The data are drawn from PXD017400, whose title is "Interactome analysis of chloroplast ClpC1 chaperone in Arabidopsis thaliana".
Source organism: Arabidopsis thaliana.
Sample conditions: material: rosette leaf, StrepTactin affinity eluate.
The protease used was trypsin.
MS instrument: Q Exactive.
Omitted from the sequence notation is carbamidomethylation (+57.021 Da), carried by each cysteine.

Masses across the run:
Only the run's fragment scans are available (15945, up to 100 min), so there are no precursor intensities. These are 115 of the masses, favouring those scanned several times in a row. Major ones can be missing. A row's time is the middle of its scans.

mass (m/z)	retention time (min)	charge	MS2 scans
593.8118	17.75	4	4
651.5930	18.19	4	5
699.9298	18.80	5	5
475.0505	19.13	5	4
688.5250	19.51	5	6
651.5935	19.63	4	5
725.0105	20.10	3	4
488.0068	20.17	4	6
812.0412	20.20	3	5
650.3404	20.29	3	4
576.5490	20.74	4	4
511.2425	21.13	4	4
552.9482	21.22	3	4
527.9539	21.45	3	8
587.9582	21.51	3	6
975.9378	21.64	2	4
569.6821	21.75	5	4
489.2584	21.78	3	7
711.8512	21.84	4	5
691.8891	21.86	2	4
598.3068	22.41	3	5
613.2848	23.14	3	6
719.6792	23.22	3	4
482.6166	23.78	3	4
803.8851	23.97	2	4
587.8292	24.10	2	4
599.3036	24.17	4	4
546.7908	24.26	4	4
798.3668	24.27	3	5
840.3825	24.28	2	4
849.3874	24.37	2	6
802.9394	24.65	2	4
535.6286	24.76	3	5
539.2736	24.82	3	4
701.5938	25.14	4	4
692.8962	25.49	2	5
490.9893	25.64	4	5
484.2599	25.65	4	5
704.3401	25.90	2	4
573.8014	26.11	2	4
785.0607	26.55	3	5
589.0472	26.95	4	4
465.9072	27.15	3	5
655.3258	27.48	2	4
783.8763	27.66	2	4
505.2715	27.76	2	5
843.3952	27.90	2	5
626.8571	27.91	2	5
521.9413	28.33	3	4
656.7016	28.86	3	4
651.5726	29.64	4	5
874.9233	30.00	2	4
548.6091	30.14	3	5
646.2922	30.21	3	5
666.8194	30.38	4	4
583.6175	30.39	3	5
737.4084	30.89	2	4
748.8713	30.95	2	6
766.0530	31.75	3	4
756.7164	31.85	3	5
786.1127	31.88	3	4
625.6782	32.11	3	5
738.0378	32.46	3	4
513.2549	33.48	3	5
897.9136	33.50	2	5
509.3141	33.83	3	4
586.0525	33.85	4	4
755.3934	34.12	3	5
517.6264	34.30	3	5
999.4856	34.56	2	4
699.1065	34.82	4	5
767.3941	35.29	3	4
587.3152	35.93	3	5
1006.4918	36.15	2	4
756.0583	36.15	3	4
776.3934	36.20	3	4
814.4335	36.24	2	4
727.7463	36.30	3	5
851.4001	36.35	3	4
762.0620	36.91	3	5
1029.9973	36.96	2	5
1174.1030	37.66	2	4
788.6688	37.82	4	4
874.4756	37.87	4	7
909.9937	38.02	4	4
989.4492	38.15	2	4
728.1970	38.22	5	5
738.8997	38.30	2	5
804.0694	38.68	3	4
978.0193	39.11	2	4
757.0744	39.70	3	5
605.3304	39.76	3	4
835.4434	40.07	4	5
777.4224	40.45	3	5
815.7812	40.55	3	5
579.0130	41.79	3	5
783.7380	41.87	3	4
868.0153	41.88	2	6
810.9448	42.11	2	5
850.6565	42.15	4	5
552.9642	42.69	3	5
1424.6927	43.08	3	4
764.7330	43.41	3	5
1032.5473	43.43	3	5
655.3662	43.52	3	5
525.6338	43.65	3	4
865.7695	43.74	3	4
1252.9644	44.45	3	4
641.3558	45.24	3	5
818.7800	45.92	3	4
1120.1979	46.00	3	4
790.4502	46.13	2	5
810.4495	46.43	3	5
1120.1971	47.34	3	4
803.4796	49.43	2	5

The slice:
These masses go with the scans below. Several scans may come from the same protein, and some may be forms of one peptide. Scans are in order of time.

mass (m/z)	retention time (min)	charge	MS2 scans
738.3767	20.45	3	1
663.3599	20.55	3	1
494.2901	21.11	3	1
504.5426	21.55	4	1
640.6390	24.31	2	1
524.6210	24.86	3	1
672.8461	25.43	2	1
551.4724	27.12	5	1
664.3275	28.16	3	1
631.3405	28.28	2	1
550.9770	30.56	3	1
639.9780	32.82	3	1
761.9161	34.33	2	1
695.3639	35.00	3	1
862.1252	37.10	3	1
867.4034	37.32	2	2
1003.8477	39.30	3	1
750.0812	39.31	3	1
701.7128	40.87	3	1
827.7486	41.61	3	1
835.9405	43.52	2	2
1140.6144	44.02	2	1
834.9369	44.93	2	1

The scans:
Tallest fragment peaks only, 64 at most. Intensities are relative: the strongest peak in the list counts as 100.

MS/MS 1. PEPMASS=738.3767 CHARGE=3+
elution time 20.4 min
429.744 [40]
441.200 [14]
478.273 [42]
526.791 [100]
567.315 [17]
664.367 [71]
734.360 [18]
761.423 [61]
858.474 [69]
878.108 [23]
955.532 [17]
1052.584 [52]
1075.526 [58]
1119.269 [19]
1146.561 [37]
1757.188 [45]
Candidate peptides:
- STQAASTSTTPQPPPPPPPPEK [90%]
Ions assigned: 429.744 is y8^2+ | 478.273 is y9^2+ | 526.791 is y10^2+ | 567.315 is y5 | 664.367 is y6 | 761.423 is y7 | 858.474 is y8 | 955.532 is y9 | 1052.584 is y10

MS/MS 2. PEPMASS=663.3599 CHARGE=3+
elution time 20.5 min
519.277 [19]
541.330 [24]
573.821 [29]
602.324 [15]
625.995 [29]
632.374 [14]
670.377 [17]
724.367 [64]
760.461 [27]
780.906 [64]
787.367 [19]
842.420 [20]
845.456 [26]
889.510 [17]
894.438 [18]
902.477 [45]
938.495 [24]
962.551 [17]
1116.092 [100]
Candidate peptides:
- LADKLEGDEKEKIEAATK [90%]
Ions assigned: 519.277 is y5 | 541.330 is b5 | 573.821 is y10^2+ | 670.377 is b6 | 724.367 is y13^2+ | 760.461 is y7 | 780.906 is y14^2+ | 842.420 is b8 | 889.510 is y8 | 902.477 is y16^2+

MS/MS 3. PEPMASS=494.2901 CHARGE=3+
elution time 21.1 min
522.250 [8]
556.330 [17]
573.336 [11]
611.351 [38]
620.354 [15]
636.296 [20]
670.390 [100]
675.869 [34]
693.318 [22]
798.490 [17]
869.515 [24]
Candidate peptides:
- IQQELAKPGVLER [99%]
Ions assigned: 556.330 is y10^2+ | 573.336 is y5 | 611.351 is y11-18^2+ | 620.354 is y11^2+ | 670.390 is y6 | 675.869 is y12-17^2+ | 798.490 is y7 | 869.515 is y8

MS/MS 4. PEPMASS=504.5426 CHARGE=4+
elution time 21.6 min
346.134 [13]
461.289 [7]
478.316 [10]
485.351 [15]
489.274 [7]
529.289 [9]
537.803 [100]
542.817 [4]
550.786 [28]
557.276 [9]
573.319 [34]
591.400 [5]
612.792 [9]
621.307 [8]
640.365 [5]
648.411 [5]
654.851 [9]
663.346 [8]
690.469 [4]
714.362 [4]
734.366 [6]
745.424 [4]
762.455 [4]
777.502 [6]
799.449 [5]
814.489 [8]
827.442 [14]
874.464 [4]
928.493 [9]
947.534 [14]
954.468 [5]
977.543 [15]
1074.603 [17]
Candidate peptides:
- KLHVIVSYQGQNYPIKK [99%]
Ions assigned: 461.289 is b4-17 | 478.316 is b4 | 485.351 is y4 | 591.400 is b5 | 648.411 is y5 | 663.346 is y11^2+ | 690.469 is b6 | 745.424 is y6-17 | 762.455 is y6 | 777.502 is b7 | 947.534 is y8

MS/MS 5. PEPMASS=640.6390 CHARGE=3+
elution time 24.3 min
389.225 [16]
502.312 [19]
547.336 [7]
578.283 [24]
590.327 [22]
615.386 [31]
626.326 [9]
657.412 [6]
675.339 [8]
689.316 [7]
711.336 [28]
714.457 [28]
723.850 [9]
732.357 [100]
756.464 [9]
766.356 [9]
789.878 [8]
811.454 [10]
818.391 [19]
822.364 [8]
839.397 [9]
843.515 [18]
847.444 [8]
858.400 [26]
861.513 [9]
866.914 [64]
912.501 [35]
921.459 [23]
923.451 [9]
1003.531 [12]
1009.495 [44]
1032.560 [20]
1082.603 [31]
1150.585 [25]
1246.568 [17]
Candidate peptides:
- WPGDPDNKGIQTYNDAK with an M+1 precursor [99%]
Ions assigned: 578.283 is y16^3+ | 626.326 is y11^2+ | 711.336 is y6 | 723.850 is y13-17^2+ | 732.357 is y13^2+ | 789.878 is y14^2+ | 818.391 is y15^2+ | 822.364 is y7-17 | 839.397 is y7 | 858.400 is y16-17^2+ | 866.914 is y16^2+ | 1009.495 is y9

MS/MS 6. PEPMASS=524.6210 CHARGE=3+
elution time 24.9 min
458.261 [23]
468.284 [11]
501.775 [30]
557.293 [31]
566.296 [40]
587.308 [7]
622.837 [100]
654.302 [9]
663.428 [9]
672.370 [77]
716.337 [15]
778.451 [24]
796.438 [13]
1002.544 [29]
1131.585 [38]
Candidate peptides:
- DLVIESHDAAFKVK [99%]
Ions assigned: 458.261 is y8^2+ | 501.775 is y9^2+ | 557.293 is y10-18^2+ | 566.296 is y10^2+ | 622.837 is y11^2+ | 663.428 is y6 | 672.370 is y12^2+ | 778.451 is y7 | 1002.544 is y9 | 1131.585 is y10

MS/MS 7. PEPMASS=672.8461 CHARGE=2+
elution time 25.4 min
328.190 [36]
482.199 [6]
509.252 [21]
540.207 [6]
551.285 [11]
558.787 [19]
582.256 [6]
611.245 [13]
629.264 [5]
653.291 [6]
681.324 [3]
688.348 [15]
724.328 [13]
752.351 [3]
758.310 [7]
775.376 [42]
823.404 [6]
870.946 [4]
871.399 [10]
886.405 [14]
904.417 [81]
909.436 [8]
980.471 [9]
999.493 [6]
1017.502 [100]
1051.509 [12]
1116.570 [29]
Against scan 6, this peptide measures about 227.16 Da lighter. Shifted by that mass, divided by the ion's charge: that scan's y7 to 551.285 (y5 here), y9 to 775.376 (y7 here), y10 to 904.417 (y8 here), y11^2+ to 509.252 (y9^2+ here), y12^2+ to 558.787 (y10^2+ here).
Candidate peptides:
- DLVIESHDAAFK [99%]
Ions assigned: 328.190 is b3 | 509.252 is y9^2+ | 551.285 is y5 | 558.787 is y10^2+ | 688.348 is y6 | 775.376 is y7 | 886.405 is y8-18 | 904.417 is y8 | 909.436 is b8 | 980.471 is b9 | 999.493 is y9-18 | 1017.502 is y9 | 1051.509 is b10 | 1116.570 is y10

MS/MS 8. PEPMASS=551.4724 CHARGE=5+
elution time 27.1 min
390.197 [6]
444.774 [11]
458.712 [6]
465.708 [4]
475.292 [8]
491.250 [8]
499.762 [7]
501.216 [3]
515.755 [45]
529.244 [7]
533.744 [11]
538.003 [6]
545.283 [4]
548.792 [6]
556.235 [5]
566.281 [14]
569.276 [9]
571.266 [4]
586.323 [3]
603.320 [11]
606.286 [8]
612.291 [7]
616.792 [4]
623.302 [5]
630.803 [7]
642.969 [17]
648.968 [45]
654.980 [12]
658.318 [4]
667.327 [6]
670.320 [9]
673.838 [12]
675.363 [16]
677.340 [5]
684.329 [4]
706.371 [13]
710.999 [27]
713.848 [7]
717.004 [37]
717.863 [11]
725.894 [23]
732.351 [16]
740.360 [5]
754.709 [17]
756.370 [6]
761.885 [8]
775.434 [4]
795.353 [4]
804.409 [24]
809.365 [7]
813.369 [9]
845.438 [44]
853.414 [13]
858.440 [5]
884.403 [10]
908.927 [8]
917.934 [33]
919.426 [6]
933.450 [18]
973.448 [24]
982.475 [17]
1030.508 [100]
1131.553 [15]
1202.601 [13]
Candidate peptides:
- TLEFLWQEGHTAHATPEEAEKEAK with an M+1 precursor [98%]
Ions assigned: 458.712 is y8-17^2+ | 475.292 is y4 | 491.250 is b4 | 515.755 is y9^2+ | 566.281 is y10^2+ | 569.276 is y16^3+ | 586.323 is b5-18 | 612.291 is y17^3+ | 654.980 is y18^3+ | 670.320 is y12^2+ | 675.363 is y6 | 717.004 is b19^3+ | 754.709 is y20^3+ | 756.370 is y14^2+ | 804.409 is y7 | 853.414 is y16^2+ | 908.927 is y17-18^2+ | 917.934 is y17^2+ | 933.450 is y8 | 973.448 is y18-17^2+ | 1030.508 is y9 | 1131.553 is y10 | 1202.601 is y11

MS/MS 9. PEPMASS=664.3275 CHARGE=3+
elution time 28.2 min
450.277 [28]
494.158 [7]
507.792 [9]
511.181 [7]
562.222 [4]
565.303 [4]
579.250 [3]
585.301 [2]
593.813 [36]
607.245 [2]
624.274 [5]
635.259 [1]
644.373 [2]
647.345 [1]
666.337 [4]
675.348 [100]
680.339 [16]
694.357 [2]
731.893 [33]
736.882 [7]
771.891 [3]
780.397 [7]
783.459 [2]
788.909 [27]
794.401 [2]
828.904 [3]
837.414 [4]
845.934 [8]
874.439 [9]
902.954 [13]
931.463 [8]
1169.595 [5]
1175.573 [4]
Candidate peptides:
- EGGGNNIYGDDVRENLLR [99%]
Ions assigned: 450.277 is y7^2+ | 507.792 is y8^2+ | 565.303 is y9^2+ | 585.301 is y10-17^2+ | 593.813 is y10^2+ | 624.274 is b7-18 | 644.373 is y5 | 666.337 is y11-18^2+ | 675.348 is y11^2+ | 731.893 is y12^2+ | 780.397 is y13-17^2+ | 783.459 is y6-17 | 788.909 is y13^2+ | 837.414 is y14-17^2+ | 845.934 is y14^2+ | 874.439 is y15^2+ | 902.954 is y16^2+ | 931.463 is y17^2+ | 1169.595 is y10-17

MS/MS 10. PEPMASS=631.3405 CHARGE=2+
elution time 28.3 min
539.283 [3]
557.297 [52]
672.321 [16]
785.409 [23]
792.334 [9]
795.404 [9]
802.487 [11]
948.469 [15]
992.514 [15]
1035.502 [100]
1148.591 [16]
Candidate peptides:
- ILSYLDPSEPK [99%]
Ions assigned: 539.283 is y5-18 | 557.297 is y5 | 672.321 is y6 | 785.409 is y7 | 948.469 is y8 | 1035.502 is y9 | 1148.591 is y10

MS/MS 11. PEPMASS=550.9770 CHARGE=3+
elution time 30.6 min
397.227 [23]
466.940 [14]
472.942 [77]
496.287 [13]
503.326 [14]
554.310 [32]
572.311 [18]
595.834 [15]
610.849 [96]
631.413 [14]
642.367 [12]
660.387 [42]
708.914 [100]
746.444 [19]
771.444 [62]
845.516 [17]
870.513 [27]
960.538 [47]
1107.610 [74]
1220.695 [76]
Candidate peptides:
- SFPVLFDVDKVEKK [99%]
Ions assigned: 472.942 is y12^3+ | 503.326 is y4 | 554.310 is y9^2+ | 572.311 is PVLFD internal | 610.849 is y10^2+ | 631.413 is y5 | 660.387 is y11^2+ | 708.914 is y12^2+ | 746.444 is y6 | 845.516 is y7 | 960.538 is y8 | 1107.610 is y9 | 1220.695 is y10

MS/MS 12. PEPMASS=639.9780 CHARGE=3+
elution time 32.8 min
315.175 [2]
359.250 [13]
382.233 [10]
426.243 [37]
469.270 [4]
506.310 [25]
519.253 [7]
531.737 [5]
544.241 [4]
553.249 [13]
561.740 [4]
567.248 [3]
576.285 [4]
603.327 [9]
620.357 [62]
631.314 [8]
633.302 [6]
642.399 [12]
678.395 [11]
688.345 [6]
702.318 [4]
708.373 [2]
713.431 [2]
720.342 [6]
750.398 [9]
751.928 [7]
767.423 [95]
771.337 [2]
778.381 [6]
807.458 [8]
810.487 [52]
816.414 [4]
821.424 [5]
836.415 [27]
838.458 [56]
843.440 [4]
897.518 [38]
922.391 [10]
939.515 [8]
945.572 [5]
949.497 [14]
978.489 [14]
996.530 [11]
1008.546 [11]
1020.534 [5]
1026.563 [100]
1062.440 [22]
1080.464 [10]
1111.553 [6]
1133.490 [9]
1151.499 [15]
Candidate peptides:
- GKADFGGSSDGTAFNFLAR [99%]
Ions assigned: 506.310 is y4 | 519.253 is b5 | 531.737 is b12-18^2+ | 567.248 is b13-18^2+ | 576.285 is b6 | 603.327 is y5-17 | 620.357 is y5 | 633.302 is b7 | 702.318 is b8-18 | 720.342 is b8 | 750.398 is y6-17 | 767.423 is y6 | 771.337 is b16-18^2+ | 821.424 is y7-17 | 838.458 is y7 | 922.391 is b10 | 939.515 is y8 | 996.530 is y9 | 1062.440 is b12-18 | 1080.464 is b12 | 1111.553 is y10 | 1133.490 is b13-18 | 1151.499 is b13

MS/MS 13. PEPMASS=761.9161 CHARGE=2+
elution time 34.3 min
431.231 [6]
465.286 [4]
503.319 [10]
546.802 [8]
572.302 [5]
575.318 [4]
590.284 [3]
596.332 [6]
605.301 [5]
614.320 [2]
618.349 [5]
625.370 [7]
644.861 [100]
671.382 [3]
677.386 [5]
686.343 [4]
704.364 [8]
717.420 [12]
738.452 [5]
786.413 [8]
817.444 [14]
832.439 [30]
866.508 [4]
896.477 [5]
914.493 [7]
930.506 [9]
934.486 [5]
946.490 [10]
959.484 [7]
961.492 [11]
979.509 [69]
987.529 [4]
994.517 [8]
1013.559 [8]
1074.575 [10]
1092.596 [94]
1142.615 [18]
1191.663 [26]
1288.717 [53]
Against scan 11, the neutral mass is about 128.09 Da lighter. Moved by the same mass: that scan's y5 to 503.319 (y4 here), y6 to 618.349 (y5 here), y7 to 717.420 (y6 here), y8 to 832.439 (y7 here), y9 to 979.509 (y8 here).
Candidate peptides:
- SFPVLFDVDKVEK [99%]
Ions assigned: 431.231 is b4 | 503.319 is y4 | 546.802 is y9^2+ | 596.332 is y10^2+ | 618.349 is y5 | 644.861 is y11^2+ | 671.382 is PVLFDV internal | 717.420 is y6 | 832.439 is y7 | 961.492 is y8-18 | 979.509 is y8 | 1074.575 is y9-18 | 1092.596 is y9 | 1191.663 is y10 | 1288.717 is y11

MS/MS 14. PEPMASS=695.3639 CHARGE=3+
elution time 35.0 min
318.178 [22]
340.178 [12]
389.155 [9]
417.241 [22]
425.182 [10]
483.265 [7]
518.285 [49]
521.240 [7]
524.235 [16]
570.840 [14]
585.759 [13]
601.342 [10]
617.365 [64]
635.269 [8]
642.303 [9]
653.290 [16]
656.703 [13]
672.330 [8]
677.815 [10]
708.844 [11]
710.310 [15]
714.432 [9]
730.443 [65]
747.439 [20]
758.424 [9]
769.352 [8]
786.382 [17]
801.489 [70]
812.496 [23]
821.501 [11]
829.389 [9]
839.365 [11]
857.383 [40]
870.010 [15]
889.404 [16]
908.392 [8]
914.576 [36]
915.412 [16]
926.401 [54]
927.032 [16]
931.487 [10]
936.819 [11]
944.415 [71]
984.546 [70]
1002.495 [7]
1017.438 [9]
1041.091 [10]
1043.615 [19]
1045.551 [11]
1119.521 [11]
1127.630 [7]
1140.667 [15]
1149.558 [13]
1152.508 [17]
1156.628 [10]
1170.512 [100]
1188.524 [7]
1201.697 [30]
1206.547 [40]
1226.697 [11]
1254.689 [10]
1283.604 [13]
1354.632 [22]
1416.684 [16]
Candidate peptides:
- EASHVEGFSPELALVTVGGGK [99%]
Ions assigned: 318.178 is y4 | 417.241 is y5 | 425.182 is b4 | 521.240 is b10^2+ | 570.840 is y12^2+ | 585.759 is b11^2+ | 617.365 is y7 | 635.269 is b6-18 | 642.303 is b12^2+ | 653.290 is b6 | 677.815 is b13^2+ | 710.310 is b7 | 730.443 is y8 | 801.489 is y9 | 829.389 is a8 | 839.365 is b8-18 | 857.383 is b8 | 914.576 is y10 | 926.401 is b9-18 | 944.415 is b9 | 1043.615 is y11 | 1140.667 is y12 | 1152.508 is b11-18 | 1170.512 is b11 | 1283.604 is b12 | 1354.632 is b13

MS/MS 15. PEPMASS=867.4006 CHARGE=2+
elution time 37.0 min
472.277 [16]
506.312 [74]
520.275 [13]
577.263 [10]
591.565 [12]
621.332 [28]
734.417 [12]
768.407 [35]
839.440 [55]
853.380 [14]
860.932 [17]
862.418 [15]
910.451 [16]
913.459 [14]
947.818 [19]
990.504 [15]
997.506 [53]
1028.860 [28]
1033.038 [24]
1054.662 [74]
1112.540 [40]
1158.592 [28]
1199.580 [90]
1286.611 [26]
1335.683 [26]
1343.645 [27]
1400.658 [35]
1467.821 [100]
Candidate peptides:
- ADFGGSSDGTAFN[+0.9840]FLAR [90%]
Ions assigned: 506.312 is y4 | 621.332 is y5 | 768.407 is y6 | 839.440 is y7 | 997.506 is y9 | 1112.540 is y10 | 1199.580 is y11 | 1286.611 is y12 | 1343.645 is y13 | 1400.658 is y14

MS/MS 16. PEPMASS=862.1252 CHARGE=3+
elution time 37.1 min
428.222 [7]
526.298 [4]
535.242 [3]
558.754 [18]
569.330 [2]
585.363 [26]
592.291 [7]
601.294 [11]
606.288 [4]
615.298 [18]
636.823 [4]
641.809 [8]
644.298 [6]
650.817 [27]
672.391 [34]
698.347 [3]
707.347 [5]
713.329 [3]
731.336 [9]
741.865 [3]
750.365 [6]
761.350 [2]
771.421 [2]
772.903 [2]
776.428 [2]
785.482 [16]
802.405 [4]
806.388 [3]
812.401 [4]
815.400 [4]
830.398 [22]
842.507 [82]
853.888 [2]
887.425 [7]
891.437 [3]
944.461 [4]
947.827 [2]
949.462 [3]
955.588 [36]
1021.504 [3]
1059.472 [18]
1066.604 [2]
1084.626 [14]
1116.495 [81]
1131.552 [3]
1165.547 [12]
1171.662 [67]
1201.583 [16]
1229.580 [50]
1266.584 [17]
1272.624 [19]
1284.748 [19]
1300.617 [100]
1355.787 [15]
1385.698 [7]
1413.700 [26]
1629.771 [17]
Candidate peptides:
- RVGDSESVGGDGLAISELGISPEIVK [99%]
Ions assigned: 428.222 is b4 | 558.754 is b12^2+ | 585.363 is y5 | 606.288 is b13-18^2+ | 615.298 is b13^2+ | 641.809 is b14-18^2+ | 644.298 is b6 | 650.817 is b14^2+ | 672.391 is y6 | 698.347 is b15-18^2+ | 707.347 is b15^2+ | 713.329 is b7-18 | 731.336 is b7 | 741.865 is b16-18^2+ | 785.482 is y7 | 802.405 is a8 | 806.388 is b17-18^2+ | 812.401 is b8-18 | 815.400 is b17^2+ | 830.398 is b8 | 842.507 is y8 | 887.425 is b9 | 891.437 is b19-18^2+ | 944.461 is b10 | 955.588 is y9 | 1059.472 is b11 | 1066.604 is y10-18 | 1084.626 is y10 | 1116.495 is b12 | 1171.662 is y11 | 1201.583 is a13 | 1229.580 is b13 | 1272.624 is a14 | 1284.748 is y12 | 1300.617 is b14 | 1355.787 is y13 | 1413.700 is b15 | 1629.771 is b17

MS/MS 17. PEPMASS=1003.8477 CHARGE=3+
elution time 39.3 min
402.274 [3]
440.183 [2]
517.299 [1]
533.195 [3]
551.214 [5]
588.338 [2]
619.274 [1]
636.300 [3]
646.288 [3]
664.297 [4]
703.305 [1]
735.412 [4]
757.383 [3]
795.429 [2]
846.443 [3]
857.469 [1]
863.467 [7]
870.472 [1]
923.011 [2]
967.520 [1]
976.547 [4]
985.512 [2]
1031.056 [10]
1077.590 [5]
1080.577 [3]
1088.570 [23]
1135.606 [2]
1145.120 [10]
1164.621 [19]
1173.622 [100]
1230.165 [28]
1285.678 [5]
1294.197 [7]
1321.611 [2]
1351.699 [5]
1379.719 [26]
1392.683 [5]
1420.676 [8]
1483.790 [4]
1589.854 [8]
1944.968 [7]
Candidate peptides:
- SYGDQIGIDSERVPINTSTIQFADALAK [99%]
Ions assigned: 402.274 is y4 | 517.299 is y5 | 533.195 is b5-18 | 551.214 is b5 | 588.338 is y6 | 636.300 is a6 | 646.288 is b6-18 | 664.297 is b6 | 703.305 is b7-18 | 735.412 is y7 | 795.429 is y15^2+ | 846.443 is y8-17 | 863.467 is y8 | 923.011 is y17^2+ | 976.547 is y9 | 1031.056 is y19^2+ | 1077.590 is y10 | 1088.570 is y20^2+ | 1145.120 is y21^2+ | 1164.621 is y11 | 1173.622 is y22^2+ | 1230.165 is y23^2+ | 1285.678 is y24-17^2+ | 1294.197 is y24^2+ | 1321.611 is b12 | 1351.699 is y25^2+ | 1379.719 is y13 | 1392.683 is a13 | 1420.676 is b13 | 1589.854 is y15

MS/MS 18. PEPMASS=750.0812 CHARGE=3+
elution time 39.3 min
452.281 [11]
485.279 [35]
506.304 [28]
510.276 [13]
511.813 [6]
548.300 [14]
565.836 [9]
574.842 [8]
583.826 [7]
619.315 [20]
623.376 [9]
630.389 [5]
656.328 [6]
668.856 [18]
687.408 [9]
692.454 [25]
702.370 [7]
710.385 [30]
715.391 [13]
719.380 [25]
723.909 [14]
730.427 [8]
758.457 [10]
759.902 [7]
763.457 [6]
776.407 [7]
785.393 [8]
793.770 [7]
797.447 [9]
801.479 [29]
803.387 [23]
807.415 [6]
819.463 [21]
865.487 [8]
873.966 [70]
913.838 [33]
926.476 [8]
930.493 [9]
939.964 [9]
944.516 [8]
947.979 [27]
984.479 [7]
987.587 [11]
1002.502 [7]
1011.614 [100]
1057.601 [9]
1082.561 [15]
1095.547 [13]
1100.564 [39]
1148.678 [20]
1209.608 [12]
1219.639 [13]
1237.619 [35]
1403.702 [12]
Candidate peptides:
- [-17.0265]-QSITDKFPTVHPLAIDLIEK [90%]
Ions assigned: 506.304 is y9^2+ | 565.836 is y10-18^2+ | 574.842 is y10^2+ | 619.315 is b11^2+ | 623.376 is PLAIDL internal | 656.328 is b6 | 715.391 is b13-18^2+ | 730.427 is y6 | 759.902 is b14^2+ | 785.393 is b7-18 | 801.479 is y7 | 803.387 is b7 | 873.966 is b16^2+ | 930.493 is b17^2+ | 984.479 is b9-17 | 1011.614 is y9 | 1082.561 is b10-18 | 1100.564 is b10 | 1148.678 is y10 | 1237.619 is b11

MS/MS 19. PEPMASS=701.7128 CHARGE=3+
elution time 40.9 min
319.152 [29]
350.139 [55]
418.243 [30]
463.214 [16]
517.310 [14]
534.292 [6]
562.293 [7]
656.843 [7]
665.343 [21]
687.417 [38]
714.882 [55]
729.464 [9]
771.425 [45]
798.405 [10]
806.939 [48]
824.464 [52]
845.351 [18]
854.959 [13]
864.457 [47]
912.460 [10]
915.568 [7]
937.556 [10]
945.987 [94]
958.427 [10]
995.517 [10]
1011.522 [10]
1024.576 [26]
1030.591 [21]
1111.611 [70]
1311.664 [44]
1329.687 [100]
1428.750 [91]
Candidate peptides:
- LVYDALVW[+31.9898]SSLHGLVVGDK [90%]
Ions assigned: 350.139 is YDA internal | 534.292 is a5 | 562.293 is b5 | 656.843 is y12-17^2+ | 665.343 is y12^2+ | 714.882 is y13^2+ | 771.425 is y14^2+ | 806.939 is y15^2+ | 824.464 is y8 | 864.457 is y16^2+ | 937.556 is y9 | 945.987 is y17^2+ | 995.517 is y18^2+ | 1024.576 is y10 | 1111.611 is y11 | 1311.664 is y12-18 | 1329.687 is y12 | 1428.750 is y13

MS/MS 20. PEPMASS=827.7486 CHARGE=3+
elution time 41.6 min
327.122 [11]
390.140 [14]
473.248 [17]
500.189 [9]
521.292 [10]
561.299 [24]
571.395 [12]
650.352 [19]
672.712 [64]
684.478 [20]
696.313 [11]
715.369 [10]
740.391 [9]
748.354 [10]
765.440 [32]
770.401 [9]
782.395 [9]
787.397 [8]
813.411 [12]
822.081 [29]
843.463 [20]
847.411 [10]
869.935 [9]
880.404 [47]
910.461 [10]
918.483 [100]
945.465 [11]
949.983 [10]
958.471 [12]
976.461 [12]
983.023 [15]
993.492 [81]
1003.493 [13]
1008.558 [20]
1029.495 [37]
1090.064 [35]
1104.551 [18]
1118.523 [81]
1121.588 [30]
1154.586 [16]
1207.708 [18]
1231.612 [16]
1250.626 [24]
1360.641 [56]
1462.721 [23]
Candidate peptides:
- [+42.0106]-MESQKPIFDLEKLDDEFVQK [99%]
Ions assigned: 390.140 is b3 | 500.189 is b4-18 | 561.299 is y9^2+ | 650.352 is y5 | 715.369 is PIFDLE internal | 748.354 is y6-17 | 813.411 is y13^2+ | 822.081 is precursor-17^3+ | 869.935 is y14^2+ | 880.404 is y7 | 918.483 is y15^2+ | 976.461 is y8-17 | 993.492 is y8 | 1003.493 is b8 | 1090.064 is y18^2+ | 1104.551 is y9-17 | 1118.523 is b9 | 1121.588 is y9 | 1154.586 is y19^2+ | 1231.612 is b10 | 1250.626 is y10 | 1360.641 is b11

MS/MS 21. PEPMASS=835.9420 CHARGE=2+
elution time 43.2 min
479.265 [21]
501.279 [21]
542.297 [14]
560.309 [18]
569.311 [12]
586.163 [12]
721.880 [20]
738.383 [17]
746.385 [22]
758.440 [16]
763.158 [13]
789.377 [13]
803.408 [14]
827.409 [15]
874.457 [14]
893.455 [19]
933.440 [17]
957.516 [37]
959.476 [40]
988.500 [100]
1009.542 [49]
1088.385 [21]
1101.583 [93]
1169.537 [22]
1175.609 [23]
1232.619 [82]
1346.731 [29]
Candidate peptides:
- DLPLMINQWANVTR [99%]
Ions assigned: 542.297 is y5-18 | 560.309 is y5 | 569.311 is PLMIN internal | 721.880 is y12^2+ | 746.385 is y6 | 827.409 is precursor-17^2+ | 874.457 is y7 | 988.500 is y8 | 1101.583 is y9 | 1232.619 is y10

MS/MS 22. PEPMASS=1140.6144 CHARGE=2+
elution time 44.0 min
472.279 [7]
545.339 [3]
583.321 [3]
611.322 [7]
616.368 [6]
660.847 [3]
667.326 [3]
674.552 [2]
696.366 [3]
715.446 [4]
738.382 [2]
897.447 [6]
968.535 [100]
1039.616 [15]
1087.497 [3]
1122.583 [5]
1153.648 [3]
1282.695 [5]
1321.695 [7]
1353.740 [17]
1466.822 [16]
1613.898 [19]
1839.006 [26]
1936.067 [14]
Candidate peptides:
- VNMPPGAFIAENPQVVALLDGK [99%]
Ions assigned: 545.339 is y5 | 616.368 is y6 | 667.326 is b7 | 715.446 is y7 | 968.535 is y19^2+ | 1039.616 is y10 | 1153.648 is y11 | 1282.695 is y12 | 1353.740 is y13 | 1466.822 is y14 | 1613.898 is y15 | 1839.006 is y18 | 1936.067 is y19

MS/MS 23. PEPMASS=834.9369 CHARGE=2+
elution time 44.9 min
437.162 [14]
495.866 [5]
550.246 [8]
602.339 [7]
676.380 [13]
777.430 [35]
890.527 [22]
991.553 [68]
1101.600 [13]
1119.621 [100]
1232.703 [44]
Candidate peptides:
- SGYELQTLTGW[+31.9898]LLR [35%]
- other [65%]
Ions assigned: 437.162 is b4 | 550.246 is b5 | 602.339 is y4-17 | 676.380 is y5 | 777.430 is y6 | 890.527 is y7 | 991.553 is y8 | 1101.600 is y9-18 | 1119.621 is y9 | 1232.703 is y10

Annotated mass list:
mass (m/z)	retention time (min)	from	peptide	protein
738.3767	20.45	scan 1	STQAASTSTTPQPPPPPPPPEK	At5g08530
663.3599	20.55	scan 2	LADKLEGDEKEKIEAATK	BIP1 (or a close relative)
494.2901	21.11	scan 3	IQQELAKPGVLER	GSH2
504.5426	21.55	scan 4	KLHVIVSYQGQNYPIKK	CRT3
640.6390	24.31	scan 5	WPGDPDNKGIQTYNDAK with an M+1 precursor	CRT3
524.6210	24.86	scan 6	DLVIESHDAAFKVK	CYP74A
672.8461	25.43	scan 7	DLVIESHDAAFK	CYP74A
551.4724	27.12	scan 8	TLEFLWQEGHTAHATPEEAEKEAK with an M+1 precursor	OVA6
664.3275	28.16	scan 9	EGGGNNIYGDDVRENLLR	GSH2
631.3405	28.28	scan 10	ILSYLDPSEPK	CYP74A
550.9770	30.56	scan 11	SFPVLFDVDKVEKK	CYP74A
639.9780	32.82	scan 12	GKADFGGSSDGTAFNFLAR	CYP74A
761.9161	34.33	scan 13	SFPVLFDVDKVEK	CYP74A
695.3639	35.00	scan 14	EASHVEGFSPELALVTVGGGK	OVA6
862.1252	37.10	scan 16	RVGDSESVGGDGLAISELGISPEIVK	RH53
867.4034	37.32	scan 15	ADFGGSSDGTAFN[+0.9840]FLAR	CYP74A
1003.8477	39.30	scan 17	SYGDQIGIDSERVPINTSTIQFADALAK	GSH2
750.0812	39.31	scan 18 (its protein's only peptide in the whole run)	[-17.0265]-QSITDKFPTVHPLAIDLIEK	MPK6 (rests on one peptide)
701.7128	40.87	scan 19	LVYDALVW[+31.9898]SSLHGLVVGDK	GSH2
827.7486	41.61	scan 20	[+42.0106]-MESQKPIFDLEKLDDEFVQK	GSH2
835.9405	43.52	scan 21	DLPLMINQWANVTR	OVA6
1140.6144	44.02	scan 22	VNMPPGAFIAENPQVVALLDGK	CYP74A
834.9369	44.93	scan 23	SGYELQTLTGW[+31.9898]LLR (only a guess)	CFBP1, if the peptide is right

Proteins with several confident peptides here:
- Scans 3, 9, 17, 19 and 20: 5 peptides of Glutathione synthetase, chloroplastic (GSH2, P46416). These scans cover residues 62-100, 234-261, 376-388 and 432-449 of its 539 residues.
- Scans 4 and 5: 2 peptides of Calreticulin-3 (CRT3, O04153). These scans cover residues 66-82 and 152-168 of its 424 residues.
- Scans 6, 7, 10, 11, 12, 13, 15 and 22: 8 peptides of Allene oxide synthase, chloroplastic (CYP74A, Q96242). These scans cover residues 99-134, 153-163, 205-223 and 398-411 of its 518 residues.
- Scans 8, 14 and 21: 3 peptides of Proline--tRNA ligase, chloroplastic/mitochondrial (OVA6, Q9FYR6). These scans cover residues 139-159, 188-201 and 212-235 of its 543 residues.